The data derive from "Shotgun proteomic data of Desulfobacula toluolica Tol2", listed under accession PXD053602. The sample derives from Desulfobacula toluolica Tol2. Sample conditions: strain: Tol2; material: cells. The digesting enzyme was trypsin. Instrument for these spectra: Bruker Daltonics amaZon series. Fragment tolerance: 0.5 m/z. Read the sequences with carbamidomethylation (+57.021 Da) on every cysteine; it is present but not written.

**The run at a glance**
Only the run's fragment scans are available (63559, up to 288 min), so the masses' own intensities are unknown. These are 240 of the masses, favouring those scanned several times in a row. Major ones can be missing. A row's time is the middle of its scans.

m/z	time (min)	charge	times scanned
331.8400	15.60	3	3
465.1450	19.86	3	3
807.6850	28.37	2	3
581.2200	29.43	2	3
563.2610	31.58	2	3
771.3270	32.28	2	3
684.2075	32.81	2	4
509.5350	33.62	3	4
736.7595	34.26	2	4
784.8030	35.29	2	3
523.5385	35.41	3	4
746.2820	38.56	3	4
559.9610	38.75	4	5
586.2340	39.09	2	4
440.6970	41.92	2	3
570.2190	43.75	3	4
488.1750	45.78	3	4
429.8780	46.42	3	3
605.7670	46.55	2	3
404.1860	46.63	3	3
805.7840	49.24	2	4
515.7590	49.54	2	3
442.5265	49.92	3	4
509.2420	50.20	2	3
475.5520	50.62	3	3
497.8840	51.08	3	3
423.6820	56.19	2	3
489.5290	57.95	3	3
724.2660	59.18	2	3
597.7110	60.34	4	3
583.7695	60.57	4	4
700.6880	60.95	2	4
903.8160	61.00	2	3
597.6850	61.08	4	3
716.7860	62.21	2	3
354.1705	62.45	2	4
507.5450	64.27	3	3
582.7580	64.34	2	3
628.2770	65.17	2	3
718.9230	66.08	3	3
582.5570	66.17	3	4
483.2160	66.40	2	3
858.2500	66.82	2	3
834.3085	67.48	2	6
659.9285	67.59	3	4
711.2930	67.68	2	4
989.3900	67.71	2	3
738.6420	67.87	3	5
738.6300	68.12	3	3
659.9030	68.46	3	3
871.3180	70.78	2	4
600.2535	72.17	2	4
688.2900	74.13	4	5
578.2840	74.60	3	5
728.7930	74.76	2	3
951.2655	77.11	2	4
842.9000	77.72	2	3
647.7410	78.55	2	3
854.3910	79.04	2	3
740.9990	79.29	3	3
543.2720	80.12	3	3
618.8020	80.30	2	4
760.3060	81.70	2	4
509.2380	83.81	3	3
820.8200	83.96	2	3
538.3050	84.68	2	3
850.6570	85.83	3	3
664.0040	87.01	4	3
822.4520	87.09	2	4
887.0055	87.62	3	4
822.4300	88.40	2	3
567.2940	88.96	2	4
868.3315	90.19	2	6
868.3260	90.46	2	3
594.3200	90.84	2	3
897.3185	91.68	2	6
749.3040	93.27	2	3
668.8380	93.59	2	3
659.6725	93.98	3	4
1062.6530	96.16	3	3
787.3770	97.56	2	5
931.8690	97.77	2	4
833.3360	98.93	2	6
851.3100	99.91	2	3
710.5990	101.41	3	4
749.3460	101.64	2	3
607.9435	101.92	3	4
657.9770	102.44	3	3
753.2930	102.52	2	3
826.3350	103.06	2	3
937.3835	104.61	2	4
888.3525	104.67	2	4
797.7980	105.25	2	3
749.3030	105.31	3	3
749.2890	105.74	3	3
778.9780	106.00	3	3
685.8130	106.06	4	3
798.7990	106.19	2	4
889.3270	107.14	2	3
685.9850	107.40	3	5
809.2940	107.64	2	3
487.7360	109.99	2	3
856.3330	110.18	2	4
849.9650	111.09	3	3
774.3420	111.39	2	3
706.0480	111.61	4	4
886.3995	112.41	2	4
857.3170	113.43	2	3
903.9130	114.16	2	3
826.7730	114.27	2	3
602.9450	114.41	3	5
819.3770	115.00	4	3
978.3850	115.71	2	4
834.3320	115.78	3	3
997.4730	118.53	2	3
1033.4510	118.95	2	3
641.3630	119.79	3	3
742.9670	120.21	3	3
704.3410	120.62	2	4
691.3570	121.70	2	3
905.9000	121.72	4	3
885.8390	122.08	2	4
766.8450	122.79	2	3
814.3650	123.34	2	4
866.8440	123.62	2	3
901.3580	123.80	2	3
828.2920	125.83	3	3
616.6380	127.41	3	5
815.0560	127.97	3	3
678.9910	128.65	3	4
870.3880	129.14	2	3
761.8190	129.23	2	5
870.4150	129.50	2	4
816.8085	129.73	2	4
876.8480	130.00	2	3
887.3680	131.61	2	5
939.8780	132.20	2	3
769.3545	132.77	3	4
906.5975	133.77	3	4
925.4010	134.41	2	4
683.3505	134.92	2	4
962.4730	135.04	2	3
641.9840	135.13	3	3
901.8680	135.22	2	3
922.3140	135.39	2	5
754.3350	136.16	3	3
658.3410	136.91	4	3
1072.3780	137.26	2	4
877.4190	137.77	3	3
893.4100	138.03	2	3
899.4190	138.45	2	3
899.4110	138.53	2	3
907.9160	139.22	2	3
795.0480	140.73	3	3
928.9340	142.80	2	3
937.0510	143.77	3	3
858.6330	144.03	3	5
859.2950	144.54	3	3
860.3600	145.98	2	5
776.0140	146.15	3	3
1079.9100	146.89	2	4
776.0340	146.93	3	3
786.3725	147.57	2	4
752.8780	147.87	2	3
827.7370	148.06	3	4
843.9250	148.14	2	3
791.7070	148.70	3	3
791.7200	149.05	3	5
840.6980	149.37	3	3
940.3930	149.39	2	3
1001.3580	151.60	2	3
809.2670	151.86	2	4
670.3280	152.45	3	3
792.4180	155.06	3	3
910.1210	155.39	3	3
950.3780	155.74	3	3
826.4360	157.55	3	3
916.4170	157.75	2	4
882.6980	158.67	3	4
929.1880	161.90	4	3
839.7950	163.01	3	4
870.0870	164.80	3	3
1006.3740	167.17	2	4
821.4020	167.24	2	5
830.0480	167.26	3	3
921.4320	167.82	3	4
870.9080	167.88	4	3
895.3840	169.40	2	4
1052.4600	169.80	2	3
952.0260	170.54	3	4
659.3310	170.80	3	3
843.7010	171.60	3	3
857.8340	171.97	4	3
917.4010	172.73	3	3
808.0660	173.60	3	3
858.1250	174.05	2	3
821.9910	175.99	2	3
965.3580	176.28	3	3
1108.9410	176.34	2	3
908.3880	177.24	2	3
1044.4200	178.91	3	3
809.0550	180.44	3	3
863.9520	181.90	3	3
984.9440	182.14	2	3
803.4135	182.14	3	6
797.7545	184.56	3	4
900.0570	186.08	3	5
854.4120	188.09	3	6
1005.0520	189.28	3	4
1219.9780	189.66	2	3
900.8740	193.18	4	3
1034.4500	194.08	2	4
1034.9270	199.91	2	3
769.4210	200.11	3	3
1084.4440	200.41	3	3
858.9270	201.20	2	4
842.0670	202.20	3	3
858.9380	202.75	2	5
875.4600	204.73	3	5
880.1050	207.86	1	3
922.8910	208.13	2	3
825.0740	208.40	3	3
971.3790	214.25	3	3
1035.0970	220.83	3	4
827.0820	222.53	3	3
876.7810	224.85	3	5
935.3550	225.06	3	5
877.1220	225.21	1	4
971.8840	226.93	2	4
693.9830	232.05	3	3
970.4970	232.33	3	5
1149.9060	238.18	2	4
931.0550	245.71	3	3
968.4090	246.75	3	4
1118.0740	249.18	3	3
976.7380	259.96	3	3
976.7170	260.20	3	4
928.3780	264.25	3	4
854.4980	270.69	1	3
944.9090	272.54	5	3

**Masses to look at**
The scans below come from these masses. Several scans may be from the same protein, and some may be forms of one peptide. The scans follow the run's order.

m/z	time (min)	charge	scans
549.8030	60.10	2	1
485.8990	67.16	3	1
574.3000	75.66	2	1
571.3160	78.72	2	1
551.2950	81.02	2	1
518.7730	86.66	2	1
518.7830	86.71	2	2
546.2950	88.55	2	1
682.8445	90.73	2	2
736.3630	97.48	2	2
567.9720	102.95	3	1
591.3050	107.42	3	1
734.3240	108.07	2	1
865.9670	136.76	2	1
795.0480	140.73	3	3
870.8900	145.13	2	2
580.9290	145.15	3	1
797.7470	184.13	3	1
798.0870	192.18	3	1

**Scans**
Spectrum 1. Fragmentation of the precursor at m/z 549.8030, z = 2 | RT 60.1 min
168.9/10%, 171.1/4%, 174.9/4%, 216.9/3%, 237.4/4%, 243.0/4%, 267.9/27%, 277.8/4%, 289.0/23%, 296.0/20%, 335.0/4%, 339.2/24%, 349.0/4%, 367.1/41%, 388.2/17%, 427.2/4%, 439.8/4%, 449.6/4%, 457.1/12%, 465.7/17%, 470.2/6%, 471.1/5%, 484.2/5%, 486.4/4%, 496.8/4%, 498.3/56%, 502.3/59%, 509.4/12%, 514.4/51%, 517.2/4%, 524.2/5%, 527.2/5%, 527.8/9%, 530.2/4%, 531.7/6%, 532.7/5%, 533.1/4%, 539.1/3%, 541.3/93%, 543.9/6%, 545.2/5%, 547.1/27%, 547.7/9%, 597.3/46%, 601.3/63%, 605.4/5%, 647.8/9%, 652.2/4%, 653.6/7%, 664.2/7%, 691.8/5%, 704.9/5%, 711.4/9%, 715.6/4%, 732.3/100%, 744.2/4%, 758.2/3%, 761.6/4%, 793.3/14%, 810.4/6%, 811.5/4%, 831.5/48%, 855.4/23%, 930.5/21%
Annotation: 289.0 [y2], 339.2 [a4], 367.1 [b4 or y6 2+], 388.2 [y3], 465.7 [y8 2+], 484.2 [y4-H2O], 498.3 [b5], 502.3 [y4], 514.4 [y9 2+], 597.3 [b6], 601.3 [y5], 711.4 [b7], 732.3 [y6], 793.3 [b8-NH3], 810.4 [b8], 811.5 [b8 isotope], 831.5 [y7], 930.5 [y8]
Candidate peptides:
- APVVMVNVNR, probability 99%
Source protein: PadG1: phenylglyoxylate:acceptor oxidoreductase, subunit G (padG1, K0NCJ4)

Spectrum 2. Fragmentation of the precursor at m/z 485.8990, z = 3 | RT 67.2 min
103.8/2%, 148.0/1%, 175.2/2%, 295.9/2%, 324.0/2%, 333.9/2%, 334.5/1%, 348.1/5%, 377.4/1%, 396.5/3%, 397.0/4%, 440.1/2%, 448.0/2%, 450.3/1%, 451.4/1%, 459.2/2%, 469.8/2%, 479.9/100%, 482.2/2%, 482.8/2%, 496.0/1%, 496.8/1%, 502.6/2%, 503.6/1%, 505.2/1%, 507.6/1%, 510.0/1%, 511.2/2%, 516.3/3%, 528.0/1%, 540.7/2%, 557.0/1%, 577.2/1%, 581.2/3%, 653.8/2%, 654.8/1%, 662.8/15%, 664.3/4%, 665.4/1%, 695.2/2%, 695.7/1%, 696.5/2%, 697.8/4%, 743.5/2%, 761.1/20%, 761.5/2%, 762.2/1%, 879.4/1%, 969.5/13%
Annotation: 348.1 [b5 2+], 397.0 [b6 2+], 479.9 [prec-H2O 3+], 540.7 [b9 2+], 581.2 [y10 2+], 653.8 [y11-H2O 2+], 662.8 [y11 2+], 664.3 [y6], 665.4 [y6 isotope], 761.1 [y7]
Candidate peptides:
- MYRPFPSEAMVK, probability 95%
Source protein: PadG1: phenylglyoxylate:acceptor oxidoreductase, subunit G (padG1, K0NCJ4)

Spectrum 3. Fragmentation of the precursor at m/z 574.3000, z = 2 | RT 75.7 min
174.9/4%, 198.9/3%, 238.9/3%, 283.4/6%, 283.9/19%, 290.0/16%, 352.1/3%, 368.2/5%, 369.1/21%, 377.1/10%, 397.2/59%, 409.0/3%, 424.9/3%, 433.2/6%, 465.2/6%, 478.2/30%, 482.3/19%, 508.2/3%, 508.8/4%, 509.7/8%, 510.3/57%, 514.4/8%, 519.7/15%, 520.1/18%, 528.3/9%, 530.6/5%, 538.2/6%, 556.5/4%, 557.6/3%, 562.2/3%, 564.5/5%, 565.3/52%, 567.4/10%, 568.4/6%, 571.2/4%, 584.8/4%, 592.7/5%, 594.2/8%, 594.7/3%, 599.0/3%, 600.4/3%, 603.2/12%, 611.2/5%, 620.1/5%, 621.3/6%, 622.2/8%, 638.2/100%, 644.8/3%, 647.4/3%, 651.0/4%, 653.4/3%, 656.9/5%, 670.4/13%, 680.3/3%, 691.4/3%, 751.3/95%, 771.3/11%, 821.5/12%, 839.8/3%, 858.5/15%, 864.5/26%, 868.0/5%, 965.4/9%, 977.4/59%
Annotation: 174.9 [y1], 290.0 [y2], 369.1 [a4], 377.1 [y3], 397.2 [b4], 478.2 [y4], 482.3 [a5], 510.3 [b5], 565.3 [prec-H2O 2+], 620.1 [y5-H2O], 638.2 [y5], 670.4 [b6], 751.3 [y6], 771.3 [b7], 858.5 [b8], 864.5 [y7], 977.4 [y8]
Candidate peptides:
- VALILCTSDR, probability 99%
Source protein: ATP synthase gamma chain (atpG, K0NG51)

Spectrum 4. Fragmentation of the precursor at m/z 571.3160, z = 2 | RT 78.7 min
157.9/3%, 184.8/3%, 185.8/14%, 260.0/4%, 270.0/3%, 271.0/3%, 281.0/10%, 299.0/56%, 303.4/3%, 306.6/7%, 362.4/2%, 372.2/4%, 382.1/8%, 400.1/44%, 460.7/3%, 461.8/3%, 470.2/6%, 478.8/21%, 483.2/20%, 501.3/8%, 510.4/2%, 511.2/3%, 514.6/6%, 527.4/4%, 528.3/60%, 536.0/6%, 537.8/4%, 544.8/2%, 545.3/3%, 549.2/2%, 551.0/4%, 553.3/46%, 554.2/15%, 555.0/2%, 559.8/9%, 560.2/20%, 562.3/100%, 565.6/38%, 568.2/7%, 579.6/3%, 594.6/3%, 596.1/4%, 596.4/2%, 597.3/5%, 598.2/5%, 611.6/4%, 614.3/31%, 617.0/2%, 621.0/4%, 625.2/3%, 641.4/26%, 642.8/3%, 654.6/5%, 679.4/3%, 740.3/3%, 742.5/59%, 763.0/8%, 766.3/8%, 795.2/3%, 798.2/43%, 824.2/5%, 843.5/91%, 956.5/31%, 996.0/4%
Annotation: 281.0 [b3-H2O], 299.0 [b3], 372.2 [a4], 382.1 [b4-H2O], 400.1 [b4], 478.8 [y10 2+], 483.2 [b5-H2O], 501.3 [b5], 511.2 [y6-NH3], 528.3 [y6], 562.3 [prec-H2O 2+], 597.3 [b6-NH3], 614.3 [b6], 641.4 [y7], 742.5 [y8], 843.5 [y9], 956.5 [y10]
Candidate peptides:
- NALTTLPIGGGK, probability 99%
Source protein: Glutamate dehydrogenase (gdhA3, K0NKU6)

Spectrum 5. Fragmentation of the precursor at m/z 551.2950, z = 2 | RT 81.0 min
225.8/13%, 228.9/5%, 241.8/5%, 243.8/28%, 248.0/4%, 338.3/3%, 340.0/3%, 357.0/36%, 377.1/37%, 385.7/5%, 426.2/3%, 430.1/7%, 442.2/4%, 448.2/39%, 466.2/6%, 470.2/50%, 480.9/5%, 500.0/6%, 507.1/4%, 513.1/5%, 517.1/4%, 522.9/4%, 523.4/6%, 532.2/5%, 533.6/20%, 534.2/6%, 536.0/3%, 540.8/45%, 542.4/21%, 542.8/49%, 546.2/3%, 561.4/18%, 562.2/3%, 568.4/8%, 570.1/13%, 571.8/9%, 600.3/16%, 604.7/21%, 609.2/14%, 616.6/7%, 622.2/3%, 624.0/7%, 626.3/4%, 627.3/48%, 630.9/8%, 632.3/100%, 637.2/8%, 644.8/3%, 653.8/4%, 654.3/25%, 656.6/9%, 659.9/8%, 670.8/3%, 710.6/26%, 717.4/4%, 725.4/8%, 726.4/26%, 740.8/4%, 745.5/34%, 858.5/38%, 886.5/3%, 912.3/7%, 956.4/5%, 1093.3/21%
Annotation: 225.8 [b2-H2O], 243.8 [b2], 248.0 [y2], 340.0 [b3-NH3], 357.0 [b3], 377.1 [y3], 442.2 [a4], 448.2 [y4], 470.2 [b4], 523.4 [b5-H2O], 542.4 [prec-H2O 2+], 561.4 [y5], 632.3 [y6], 637.2 [b6-NH3], 654.3 [b6], 725.4 [b7], 745.5 [y7], 858.5 [y8]
Candidate peptides:
- DQLIAIAETK, probability 99%
Source protein: Large ribosomal subunit protein uL11 (rplK, K0NBF9)

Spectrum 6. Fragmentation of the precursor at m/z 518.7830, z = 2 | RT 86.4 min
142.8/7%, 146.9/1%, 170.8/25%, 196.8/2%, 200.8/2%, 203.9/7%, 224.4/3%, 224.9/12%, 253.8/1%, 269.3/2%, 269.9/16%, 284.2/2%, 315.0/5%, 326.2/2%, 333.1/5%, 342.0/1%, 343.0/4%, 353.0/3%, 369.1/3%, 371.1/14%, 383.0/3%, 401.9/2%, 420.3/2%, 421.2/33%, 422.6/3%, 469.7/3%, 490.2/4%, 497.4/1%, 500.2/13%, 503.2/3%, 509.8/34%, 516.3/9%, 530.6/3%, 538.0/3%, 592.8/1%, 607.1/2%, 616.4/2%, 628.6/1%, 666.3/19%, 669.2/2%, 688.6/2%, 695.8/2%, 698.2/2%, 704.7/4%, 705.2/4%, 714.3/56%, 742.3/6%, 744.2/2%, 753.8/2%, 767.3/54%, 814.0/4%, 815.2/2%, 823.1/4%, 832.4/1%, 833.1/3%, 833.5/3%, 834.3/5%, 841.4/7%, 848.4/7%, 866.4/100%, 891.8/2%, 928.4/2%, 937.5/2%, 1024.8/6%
Annotation: 170.8 [b2], 203.9 [y2], 269.9 [b3], 315.0 [y3-H2O], 333.1 [y3], 371.1 [b4], 490.2 [a5], 500.2 [b5-H2O], 509.8 [prec-H2O 2+], 666.3 [y5], 767.3 [y6], 833.5 [b7], 848.4 [y7-H2O], 866.4 [y7], 937.5 [y8]
Candidate peptides:
- VAVTFWEGK, probability 99%
Source protein: Pyridoxamine 5?-phosphate oxidase-related protein, FMN-binding (TOL2_C39150, K0NKJ5)

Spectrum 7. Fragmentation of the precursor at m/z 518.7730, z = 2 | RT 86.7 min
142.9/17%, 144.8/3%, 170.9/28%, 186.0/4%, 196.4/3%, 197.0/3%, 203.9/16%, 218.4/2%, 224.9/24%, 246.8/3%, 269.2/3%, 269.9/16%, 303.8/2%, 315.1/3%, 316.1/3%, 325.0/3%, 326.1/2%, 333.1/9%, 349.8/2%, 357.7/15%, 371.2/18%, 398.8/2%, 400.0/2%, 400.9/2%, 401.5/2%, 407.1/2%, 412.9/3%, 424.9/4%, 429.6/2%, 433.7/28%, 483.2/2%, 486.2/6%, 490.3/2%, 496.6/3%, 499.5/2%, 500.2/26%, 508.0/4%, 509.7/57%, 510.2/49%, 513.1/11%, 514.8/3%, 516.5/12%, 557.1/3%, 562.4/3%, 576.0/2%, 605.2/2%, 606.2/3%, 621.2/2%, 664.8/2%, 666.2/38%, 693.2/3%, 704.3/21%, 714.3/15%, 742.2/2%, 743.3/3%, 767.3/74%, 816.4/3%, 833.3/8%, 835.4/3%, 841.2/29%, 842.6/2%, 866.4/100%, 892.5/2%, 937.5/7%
The same precursor as scan 6 and at about the same time. Shared peaks include scan 6's b4, b7, y2, y3, y5, y6, y7 and y8.
Annotation: 142.9 [a2], 170.9 [b2], 203.9 [y2], 269.9 [b3], 315.1 [y3-H2O], 333.1 [y3], 371.2 [b4], 433.7 [y7 2+], 490.3 [a5], 500.2 [b5-H2O], 509.7 [prec-H2O 2+], 666.2 [y5], 704.3 [b6], 767.3 [y6], 833.3 [b7], 866.4 [y7], 937.5 [y8]
Candidate peptides:
- VAVTFWEGK, probability 99%
Source protein: Pyridoxamine 5?-phosphate oxidase-related protein, FMN-binding (TOL2_C39150, K0NKJ5)

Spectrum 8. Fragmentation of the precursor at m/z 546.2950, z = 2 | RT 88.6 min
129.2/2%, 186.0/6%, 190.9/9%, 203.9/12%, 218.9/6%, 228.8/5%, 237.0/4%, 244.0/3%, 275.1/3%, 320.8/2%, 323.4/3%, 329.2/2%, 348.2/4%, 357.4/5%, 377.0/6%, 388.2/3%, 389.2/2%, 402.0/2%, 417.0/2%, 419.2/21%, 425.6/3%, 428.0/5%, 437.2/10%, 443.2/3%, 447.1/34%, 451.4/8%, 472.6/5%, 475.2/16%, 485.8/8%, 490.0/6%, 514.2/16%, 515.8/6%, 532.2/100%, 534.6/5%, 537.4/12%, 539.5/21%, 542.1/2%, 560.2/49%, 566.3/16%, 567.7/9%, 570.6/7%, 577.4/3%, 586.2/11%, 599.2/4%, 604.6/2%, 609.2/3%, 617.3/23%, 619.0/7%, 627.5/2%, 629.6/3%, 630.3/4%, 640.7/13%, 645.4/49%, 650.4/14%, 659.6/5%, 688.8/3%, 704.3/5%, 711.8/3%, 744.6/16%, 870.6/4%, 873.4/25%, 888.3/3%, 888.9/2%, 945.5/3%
Annotation: 186.0 [y2-H2O], 275.1 [y3], 348.2 [b3], 388.2 [y4], 419.2 [a4], 437.2 [y9 2+], 447.1 [b4], 475.2 [y5], 514.2 [y6-H2O], 532.2 [y6], 537.4 [prec-H2O 2+], 560.2 [b5], 599.2 [b6-H2O], 617.3 [b6], 645.4 [y7], 704.3 [b7], 873.4 [y9], 888.3 [b9], 945.5 [b10]
Candidate peptides:
- FAEVLGSIAGK, probability 99%
Source protein: ATP synthase gamma chain (atpG, K0NG51)

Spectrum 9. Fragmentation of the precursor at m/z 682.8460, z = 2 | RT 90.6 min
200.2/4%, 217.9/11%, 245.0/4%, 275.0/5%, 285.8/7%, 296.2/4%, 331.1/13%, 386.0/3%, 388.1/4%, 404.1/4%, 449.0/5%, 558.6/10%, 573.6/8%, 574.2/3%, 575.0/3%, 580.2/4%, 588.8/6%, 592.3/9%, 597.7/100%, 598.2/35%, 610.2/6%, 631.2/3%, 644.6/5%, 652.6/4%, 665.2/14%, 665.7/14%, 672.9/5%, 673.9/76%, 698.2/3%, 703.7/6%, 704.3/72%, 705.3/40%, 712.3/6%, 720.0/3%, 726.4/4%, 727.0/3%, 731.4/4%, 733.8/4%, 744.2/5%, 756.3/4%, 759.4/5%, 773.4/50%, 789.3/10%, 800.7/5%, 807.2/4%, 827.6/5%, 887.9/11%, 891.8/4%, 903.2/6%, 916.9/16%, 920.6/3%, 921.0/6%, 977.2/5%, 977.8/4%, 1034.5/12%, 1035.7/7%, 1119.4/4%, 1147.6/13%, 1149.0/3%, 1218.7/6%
Annotation: 200.2 [y2-H2O], 217.9 [y2], 331.1 [b3 or y3], 388.1 [b4], 558.6 [y5], 574.2 [b6-H2O], 592.3 [b6], 597.7 [y11 2+], 673.9 [prec-H2O 2+], 773.4 [y7], 789.3 [b8-H2O], 807.2 [b8], 920.6 [y8], 1034.5 [y10 or b10], 1147.6 [b11], 1218.7 [b12]
Candidate peptides:
- GLCGGFNTNLIAK, probability 99%
Source protein: ATP synthase gamma chain (atpG, K0NG51)

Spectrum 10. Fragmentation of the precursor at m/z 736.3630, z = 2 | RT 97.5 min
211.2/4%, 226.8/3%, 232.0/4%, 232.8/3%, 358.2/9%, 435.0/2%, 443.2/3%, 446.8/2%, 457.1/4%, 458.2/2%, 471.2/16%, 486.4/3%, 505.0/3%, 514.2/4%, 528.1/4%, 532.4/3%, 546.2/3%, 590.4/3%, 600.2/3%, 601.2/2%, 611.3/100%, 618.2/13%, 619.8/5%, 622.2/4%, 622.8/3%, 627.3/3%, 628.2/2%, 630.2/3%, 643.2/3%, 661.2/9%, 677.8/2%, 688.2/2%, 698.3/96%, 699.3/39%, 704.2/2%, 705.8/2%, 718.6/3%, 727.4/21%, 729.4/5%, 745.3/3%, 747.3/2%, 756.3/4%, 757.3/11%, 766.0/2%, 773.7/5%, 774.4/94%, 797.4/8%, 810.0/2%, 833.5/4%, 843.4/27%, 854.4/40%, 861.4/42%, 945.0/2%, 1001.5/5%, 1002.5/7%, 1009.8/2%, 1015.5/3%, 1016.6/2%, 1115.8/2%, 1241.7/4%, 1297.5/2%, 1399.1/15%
Annotation: 211.2 [b2-H2O], 358.2 [b3], 443.2 [a4], 457.1 [y5], 471.2 [b4], 514.2 [y6], 600.2 [b5-H2O], 611.3 [y7], 618.2 [b5], 698.3 [y8], 699.3 [y8 isotope], 727.4 [prec-H2O 2+], 756.3 [b7-H2O], 774.4 [b7], 797.4 [y9], 843.4 [b8-H2O], 854.4 [y10], 861.4 [b8], 1001.5 [y11], 1015.5 [b10], 1016.6 [b10 isotope], 1297.5 [b14]
Candidate peptides:
- IDEIFGVSPGPGAGR, probability 99%
Source protein: Pyridoxamine 5?-phosphate oxidase-related protein, FMN-binding (TOL2_C39150, K0NKJ5)

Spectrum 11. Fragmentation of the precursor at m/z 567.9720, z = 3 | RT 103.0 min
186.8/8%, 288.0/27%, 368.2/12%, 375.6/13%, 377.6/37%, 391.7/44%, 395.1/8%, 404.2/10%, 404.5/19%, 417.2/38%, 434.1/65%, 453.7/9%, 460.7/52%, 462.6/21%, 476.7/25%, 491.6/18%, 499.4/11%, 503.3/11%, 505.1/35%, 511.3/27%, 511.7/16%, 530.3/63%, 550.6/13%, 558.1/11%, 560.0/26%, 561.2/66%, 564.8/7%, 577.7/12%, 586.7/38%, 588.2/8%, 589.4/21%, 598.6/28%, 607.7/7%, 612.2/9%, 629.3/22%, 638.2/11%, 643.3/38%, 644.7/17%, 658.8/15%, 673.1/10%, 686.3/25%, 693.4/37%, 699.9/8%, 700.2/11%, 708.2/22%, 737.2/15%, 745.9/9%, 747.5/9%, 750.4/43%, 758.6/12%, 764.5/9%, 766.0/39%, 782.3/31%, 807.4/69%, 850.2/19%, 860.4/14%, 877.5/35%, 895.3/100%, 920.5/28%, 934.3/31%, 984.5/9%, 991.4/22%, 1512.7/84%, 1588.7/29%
Annotation: 375.6 [y6 2+], 391.7 [b8 2+], 404.2 [y7 2+ or y11-H2O 3+], 417.2 [y3], 460.7 [y8 2+], 476.7 [b10 2+], 505.1 [b11 2+], 511.3 [y14 3+], 530.3 [y4], 577.7 [b12-H2O 2+], 586.7 [b12 2+], 612.2 [b6], 643.3 [b13 2+], 686.3 [y13 2+], 693.4 [y5], 708.2 [b14 2+], 750.4 [y6], 764.5 [b15 2+], 782.3 [b8], 807.4 [y7], 895.3 [b9], 920.5 [y8], 991.4 [b11-H2O], 1588.7 [y15]
Candidate peptides:
- LGCGSHGILGGYLELR, probability 99%
Source protein: PadG1: phenylglyoxylate:acceptor oxidoreductase, subunit G (padG1, K0NCJ4)

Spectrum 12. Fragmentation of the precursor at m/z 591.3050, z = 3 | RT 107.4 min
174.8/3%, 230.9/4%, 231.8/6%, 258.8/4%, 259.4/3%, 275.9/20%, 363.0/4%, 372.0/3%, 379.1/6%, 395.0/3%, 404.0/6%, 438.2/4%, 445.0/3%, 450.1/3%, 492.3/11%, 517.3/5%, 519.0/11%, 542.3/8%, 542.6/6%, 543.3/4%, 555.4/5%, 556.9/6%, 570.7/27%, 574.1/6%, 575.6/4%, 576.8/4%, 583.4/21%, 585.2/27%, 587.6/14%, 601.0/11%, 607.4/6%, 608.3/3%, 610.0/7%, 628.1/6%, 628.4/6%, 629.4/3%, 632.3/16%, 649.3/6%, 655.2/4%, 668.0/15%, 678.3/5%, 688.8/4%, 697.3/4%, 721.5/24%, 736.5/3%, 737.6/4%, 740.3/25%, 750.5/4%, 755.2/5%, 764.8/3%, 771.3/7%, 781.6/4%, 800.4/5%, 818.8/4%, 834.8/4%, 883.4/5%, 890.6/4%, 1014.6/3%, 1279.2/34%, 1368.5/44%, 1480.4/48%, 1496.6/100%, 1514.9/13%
Annotation: 275.9 [b2], 379.1 [y3], 404.0 [b3], 492.3 [y4], 517.3 [b4], 519.0 [b8 2+], 570.7 [y9 2+], 583.4 [b9 2+], 585.2 [prec-H2O 3+], 607.4 [y5], 628.4 [y10 2+], 632.3 [b5], 697.3 [b11 2+], 740.3 [y12-NH3 2+ or y12-H2O 2+], 883.4 [y7], 1368.5 [y11], 1496.6 [y12]
Candidate peptides:
- FKQIDKEFEDIFGR, probability 99%
Source protein: PadG1: phenylglyoxylate:acceptor oxidoreductase, subunit G (padG1, K0NCJ4)

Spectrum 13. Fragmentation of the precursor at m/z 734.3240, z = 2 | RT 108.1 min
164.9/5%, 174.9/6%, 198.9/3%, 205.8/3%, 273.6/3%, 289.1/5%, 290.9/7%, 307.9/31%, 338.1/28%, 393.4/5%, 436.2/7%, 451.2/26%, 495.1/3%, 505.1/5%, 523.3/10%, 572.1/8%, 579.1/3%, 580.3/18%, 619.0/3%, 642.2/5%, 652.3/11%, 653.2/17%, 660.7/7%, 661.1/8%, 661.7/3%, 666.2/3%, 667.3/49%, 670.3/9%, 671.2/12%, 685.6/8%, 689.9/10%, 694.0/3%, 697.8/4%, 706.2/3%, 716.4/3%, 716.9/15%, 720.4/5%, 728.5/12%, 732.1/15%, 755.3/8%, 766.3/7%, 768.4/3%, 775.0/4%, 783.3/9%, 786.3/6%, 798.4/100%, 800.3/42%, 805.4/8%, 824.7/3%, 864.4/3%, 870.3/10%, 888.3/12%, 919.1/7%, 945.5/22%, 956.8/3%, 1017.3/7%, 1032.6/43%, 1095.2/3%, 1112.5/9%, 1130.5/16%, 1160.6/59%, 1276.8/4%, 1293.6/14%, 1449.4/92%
Annotation: 307.9 [b2], 338.1 [y2], 436.2 [b3], 451.2 [y3], 505.1 [b4-H2O], 523.3 [b4], 580.3 [y4], 642.2 [a5], 652.3 [b5-H2O], 653.2 [b5-NH3], 660.7 [y10 2+], 667.3 [y5], 670.3 [b5], 783.3 [b6-H2O], 798.4 [y6], 870.3 [b7-H2O], 888.3 [b7], 945.5 [y7], 1017.3 [b8], 1032.6 [y8], 1112.5 [b9-H2O], 1130.5 [b9], 1160.6 [y9], 1293.6 [b10]
Candidate peptides:
- FCQSFMSELYR, probability 99%
Source protein: Glutamate dehydrogenase (gdhA3, K0NKU6)

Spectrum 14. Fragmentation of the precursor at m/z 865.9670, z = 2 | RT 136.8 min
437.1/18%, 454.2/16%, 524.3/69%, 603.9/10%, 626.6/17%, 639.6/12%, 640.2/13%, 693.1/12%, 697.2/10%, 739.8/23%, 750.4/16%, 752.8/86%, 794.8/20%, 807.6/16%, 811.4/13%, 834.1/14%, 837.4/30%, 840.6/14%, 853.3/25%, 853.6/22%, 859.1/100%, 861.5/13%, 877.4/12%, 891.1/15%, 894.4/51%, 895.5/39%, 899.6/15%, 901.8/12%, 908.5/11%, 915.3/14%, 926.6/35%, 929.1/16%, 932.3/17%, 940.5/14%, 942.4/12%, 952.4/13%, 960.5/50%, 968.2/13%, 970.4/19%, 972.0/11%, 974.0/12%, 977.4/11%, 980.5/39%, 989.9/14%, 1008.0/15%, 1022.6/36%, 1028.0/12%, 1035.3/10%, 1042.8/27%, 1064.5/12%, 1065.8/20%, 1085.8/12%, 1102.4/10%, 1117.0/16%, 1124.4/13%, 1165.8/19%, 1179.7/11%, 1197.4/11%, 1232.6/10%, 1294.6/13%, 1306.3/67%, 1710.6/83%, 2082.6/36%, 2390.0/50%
Annotation: 437.1 [y3], 524.3 [a5], 640.2 [y12 2+], 750.4 [b7], 752.8 [y14 2+], 837.4 [y7 or b8], 877.4 [y8-NH3], 894.4 [y8], 1064.5 [b11], 1165.8 [b12], 1179.7 [y11], 1294.6 [b13]
Candidate peptides:
- LIPEVVVSGGITEFDR, probability 90%
Source protein: Uncharacterized protein (TOL2_C28950, K0NJP1)

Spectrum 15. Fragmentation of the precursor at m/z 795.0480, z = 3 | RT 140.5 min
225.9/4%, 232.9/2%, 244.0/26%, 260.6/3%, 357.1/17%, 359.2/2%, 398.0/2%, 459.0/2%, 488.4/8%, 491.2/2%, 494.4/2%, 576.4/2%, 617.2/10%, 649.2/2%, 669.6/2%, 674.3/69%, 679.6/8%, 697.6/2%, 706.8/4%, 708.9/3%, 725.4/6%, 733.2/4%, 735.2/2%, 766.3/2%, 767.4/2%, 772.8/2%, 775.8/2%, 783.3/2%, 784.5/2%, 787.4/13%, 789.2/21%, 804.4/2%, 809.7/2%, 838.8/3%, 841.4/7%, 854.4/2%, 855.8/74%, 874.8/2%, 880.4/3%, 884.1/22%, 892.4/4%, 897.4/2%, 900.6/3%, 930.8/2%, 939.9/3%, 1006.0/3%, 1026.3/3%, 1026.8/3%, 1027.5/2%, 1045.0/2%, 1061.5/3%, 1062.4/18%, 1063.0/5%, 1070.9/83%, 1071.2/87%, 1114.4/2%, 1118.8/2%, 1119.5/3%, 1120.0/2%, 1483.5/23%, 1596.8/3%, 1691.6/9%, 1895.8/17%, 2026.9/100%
Annotation: 232.9 [a2], 244.0 [y2], 357.1 [y3], 488.4 [y4], 617.2 [y5], 649.2 [b11 2+], 674.3 [y6], 679.6 [y13 2+], 706.8 [b12 2+], 787.4 [y7], 789.2 [prec-H2O 3+], 855.8 [b15 2+], 874.8 [b16-H2O 2+], 880.4 [y16 2+], 884.1 [b16 2+], 897.4 [b7], 900.6 [y8], 1026.3 [b8], 1061.5 [b19-H2O 2+], 1062.4 [y19 2+], 1070.9 [b19 2+], 1483.5 [b13], 1596.8 [b14], 1691.6 [b15-H2O], 1895.8 [b17], 2026.9 [b18]
Candidate peptides:
- FLPEHLCEPSSDALLGEMLPK, probability 99%
Source protein: ATP synthase gamma chain (atpG, K0NG51)

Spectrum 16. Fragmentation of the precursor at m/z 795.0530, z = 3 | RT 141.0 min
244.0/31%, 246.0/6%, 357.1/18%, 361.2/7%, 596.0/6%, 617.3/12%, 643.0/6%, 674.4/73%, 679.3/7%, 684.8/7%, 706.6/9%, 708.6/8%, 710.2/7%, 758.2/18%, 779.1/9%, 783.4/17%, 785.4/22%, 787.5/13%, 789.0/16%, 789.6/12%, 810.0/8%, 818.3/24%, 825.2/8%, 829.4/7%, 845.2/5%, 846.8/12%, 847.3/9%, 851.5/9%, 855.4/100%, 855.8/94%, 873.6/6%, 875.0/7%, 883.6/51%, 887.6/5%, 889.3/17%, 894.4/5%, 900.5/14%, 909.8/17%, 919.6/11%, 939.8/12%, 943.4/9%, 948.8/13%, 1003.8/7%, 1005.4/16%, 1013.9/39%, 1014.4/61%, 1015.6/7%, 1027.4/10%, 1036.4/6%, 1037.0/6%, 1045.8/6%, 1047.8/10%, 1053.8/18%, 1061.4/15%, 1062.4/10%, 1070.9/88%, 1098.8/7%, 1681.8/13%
Same precursor as scan 15. The peaks in common include scan 15's b19 2+, y2, y3, y5, y6, y7, y8 and y13 2+.
Annotation: 244.0 [y2], 357.1 [y3], 617.3 [y5], 674.4 [y6], 679.3 [y13 2+], 706.6 [b12 2+], 708.6 [y19 3+], 787.5 [y7], 789.0 [prec-H2O 3+], 855.4 [b15 2+], 875.0 [b16-H2O 2+], 883.6 [b16 2+ or y8-NH3], 900.5 [y8], 948.8 [b17 2+ or y17 2+], 1014.4 [b18 2+], 1070.9 [b19 2+]
Candidate peptides:
- FLPEHLCEPSSDALLGEMLPK, probability 99%
Source protein: ATP synthase gamma chain (atpG, K0NG51)

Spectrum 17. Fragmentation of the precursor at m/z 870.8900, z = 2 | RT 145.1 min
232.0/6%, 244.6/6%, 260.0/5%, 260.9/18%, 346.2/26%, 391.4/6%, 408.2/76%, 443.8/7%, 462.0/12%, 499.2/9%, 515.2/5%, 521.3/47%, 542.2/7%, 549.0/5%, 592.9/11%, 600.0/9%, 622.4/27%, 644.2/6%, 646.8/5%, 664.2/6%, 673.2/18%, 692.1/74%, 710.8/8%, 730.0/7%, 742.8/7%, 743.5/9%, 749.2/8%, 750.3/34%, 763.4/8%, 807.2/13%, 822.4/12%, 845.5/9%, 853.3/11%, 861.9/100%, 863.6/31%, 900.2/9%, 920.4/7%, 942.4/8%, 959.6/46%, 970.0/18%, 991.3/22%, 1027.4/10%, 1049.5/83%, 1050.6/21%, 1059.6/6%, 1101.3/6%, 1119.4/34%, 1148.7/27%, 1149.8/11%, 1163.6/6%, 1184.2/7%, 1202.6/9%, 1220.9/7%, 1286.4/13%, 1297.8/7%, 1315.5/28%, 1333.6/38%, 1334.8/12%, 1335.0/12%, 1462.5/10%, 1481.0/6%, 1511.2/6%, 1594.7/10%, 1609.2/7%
Annotation: 232.0 [b2], 260.9 [y2], 408.2 [y3], 462.0 [b4], 521.3 [y4], 592.9 [b5], 622.4 [y5], 664.2 [a6], 692.1 [b6], 749.2 [b7], 750.3 [y6], 845.5 [y7-H2O], 861.9 [prec-H2O 2+], 863.6 [y7], 991.3 [b9], 1049.5 [y9], 1050.6 [y9 isotope], 1101.3 [b10-H2O], 1119.4 [b10], 1148.7 [y10], 1149.8 [y10 isotope], 1202.6 [b11-H2O], 1315.5 [b12-H2O], 1333.6 [b12], 1334.8 [b12 isotope], 1462.5 [b13-H2O], 1594.7 [b14]
Candidate peptides:
- ACDDMVGELQTIFNK, probability 99%
Source protein: ATP synthase gamma chain (atpG, K0NG51)

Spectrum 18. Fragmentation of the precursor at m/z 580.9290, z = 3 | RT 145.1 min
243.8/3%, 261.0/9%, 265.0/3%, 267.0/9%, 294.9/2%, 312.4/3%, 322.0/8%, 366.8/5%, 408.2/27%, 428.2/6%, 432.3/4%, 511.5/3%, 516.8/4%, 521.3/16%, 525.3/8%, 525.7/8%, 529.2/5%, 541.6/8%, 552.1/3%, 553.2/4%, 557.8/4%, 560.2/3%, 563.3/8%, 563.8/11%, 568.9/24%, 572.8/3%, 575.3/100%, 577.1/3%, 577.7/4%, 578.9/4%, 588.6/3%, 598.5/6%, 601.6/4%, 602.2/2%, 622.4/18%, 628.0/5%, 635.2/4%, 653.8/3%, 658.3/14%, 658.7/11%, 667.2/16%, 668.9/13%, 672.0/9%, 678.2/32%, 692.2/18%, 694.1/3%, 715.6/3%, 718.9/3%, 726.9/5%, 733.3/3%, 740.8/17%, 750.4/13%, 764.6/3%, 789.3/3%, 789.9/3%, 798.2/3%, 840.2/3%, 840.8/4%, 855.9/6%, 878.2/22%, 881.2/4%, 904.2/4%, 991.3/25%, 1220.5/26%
The same neutral mass as scan 17, at another charge and at about the same time. The peaks in common include that scan's b6, b9, y2, y3, y4, y5 and y6.
Annotation: 261.0 [y2], 408.2 [y3], 432.3 [y7 2+], 521.3 [y4], 525.7 [y9 2+], 560.2 [b10 2+], 601.6 [b11-H2O 2+], 622.4 [y5], 658.3 [b12-H2O 2+], 667.2 [b12 2+], 692.2 [b6], 733.3 [y6-NH3], 740.8 [b13 2+], 750.4 [y6], 878.2 [b8], 991.3 [b9], 1220.5 [b11]
Candidate peptides:
- ACDDMVGELQTIFNK, probability 99%
Source protein: ATP synthase gamma chain (atpG, K0NG51)

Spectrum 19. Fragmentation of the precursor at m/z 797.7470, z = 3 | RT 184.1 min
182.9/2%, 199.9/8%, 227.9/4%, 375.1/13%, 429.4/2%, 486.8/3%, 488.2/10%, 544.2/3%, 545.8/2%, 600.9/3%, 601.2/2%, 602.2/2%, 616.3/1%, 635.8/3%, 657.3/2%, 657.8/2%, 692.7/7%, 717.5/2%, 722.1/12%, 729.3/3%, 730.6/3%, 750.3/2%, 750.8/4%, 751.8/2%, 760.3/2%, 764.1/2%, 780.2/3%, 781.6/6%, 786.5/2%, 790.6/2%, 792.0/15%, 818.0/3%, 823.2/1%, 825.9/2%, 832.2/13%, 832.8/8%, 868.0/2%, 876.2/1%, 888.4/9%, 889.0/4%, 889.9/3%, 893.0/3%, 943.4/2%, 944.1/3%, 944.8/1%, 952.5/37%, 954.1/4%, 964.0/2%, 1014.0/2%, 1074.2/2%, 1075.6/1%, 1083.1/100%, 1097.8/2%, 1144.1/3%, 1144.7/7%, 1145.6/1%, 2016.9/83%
Annotation: 199.9 [a2], 375.1 [b3], 488.2 [b4], 544.2 [y10 2+], 600.9 [y11 2+], 616.3 [b5], 657.3 [y12 2+], 692.7 [y13 2+], 722.1 [y19 3+], 729.3 [b6], 750.8 [y14 2+], 792.0 [prec-H2O 3+], 832.2 [y15 2+], 888.4 [y16 2+], 952.5 [y17 2+], 2016.9 [y18]
Candidate peptides:
- NIFIQIYDALLQTSTSEHAAR, probability 99%
Source protein: ATP synthase gamma chain (atpG, K0NG51)

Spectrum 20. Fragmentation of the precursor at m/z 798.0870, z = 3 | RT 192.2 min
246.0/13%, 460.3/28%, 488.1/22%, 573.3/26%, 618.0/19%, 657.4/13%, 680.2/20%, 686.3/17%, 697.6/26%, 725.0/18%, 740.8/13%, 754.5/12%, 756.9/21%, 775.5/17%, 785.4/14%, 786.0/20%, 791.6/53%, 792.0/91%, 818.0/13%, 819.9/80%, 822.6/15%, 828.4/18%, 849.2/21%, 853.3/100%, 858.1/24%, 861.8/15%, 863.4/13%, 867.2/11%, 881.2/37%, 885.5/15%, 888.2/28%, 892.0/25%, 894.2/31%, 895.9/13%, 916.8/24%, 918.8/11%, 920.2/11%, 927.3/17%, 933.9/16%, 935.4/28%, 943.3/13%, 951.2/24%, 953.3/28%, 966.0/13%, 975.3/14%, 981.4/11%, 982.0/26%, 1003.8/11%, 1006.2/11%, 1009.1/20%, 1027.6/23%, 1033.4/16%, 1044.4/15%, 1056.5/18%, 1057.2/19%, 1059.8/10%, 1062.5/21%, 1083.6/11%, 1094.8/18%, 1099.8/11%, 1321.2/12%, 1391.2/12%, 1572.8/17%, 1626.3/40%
Annotation: nothing assigned
Candidate peptides: unassigned

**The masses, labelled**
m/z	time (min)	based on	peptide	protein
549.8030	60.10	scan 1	APVVMVNVNR	padG1
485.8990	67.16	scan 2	MYRPFPSEAMVK	padG1
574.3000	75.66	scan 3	VALILCTSDR	atpG
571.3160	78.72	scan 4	NALTTLPIGGGK	gdhA3
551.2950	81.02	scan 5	DQLIAIAETK	rplK
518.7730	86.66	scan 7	VAVTFWEGK	Pyridoxamine 5?-phosphate oxidase-related protein, FMN-binding (K0NKJ5)
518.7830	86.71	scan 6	VAVTFWEGK	Pyridoxamine 5?-phosphate oxidase-related protein, FMN-binding (K0NKJ5)
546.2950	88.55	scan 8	FAEVLGSIAGK	atpG
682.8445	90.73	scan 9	GLCGGFNTNLIAK	atpG
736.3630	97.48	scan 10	IDEIFGVSPGPGAGR	Pyridoxamine 5?-phosphate oxidase-related protein, FMN-binding (K0NKJ5)
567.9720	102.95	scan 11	LGCGSHGILGGYLELR	padG1
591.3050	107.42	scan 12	FKQIDKEFEDIFGR	padG1
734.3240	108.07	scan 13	FCQSFMSELYR	gdhA3
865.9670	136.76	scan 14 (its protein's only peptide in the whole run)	LIPEVVVSGGITEFDR	Uncharacterized protein (K0NJP1) (rests on one peptide)
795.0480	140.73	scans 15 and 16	FLPEHLCEPSSDALLGEMLPK	atpG
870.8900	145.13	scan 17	ACDDMVGELQTIFNK	atpG
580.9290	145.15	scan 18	ACDDMVGELQTIFNK	atpG
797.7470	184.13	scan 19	NIFIQIYDALLQTSTSEHAAR	atpG
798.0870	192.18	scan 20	unknown	-

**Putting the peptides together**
- Scans 1, 2, 11 and 12: 4 peptides of PadG1: phenylglyoxylate:acceptor oxidoreductase, subunit G (padG1, K0NCJ4). These scans cover residues 102-111, 211-226, 240-253 and 302-313 of its 403 residues.
- Scans 3, 8, 9, 15, 16, 17, 18 and 19: 6 peptides of ATP synthase gamma chain (atpG, K0NG51). These scans cover residues 49-59, 77-99, 210-251 and 261-275 of its 297 residues.
- Scans 4 and 13: 2 peptides of Glutamate dehydrogenase (gdhA3, K0NKU6). These scans cover residues 111-122 and 140-150 of its 449 residues.
- Scans 6, 7 and 10: 2 peptides of Pyridoxamine 5?-phosphate oxidase-related protein, FMN-binding (TOL2_C39150, K0NKJ5). These scans cover residues 65-73 and 113-127 of its 130 residues.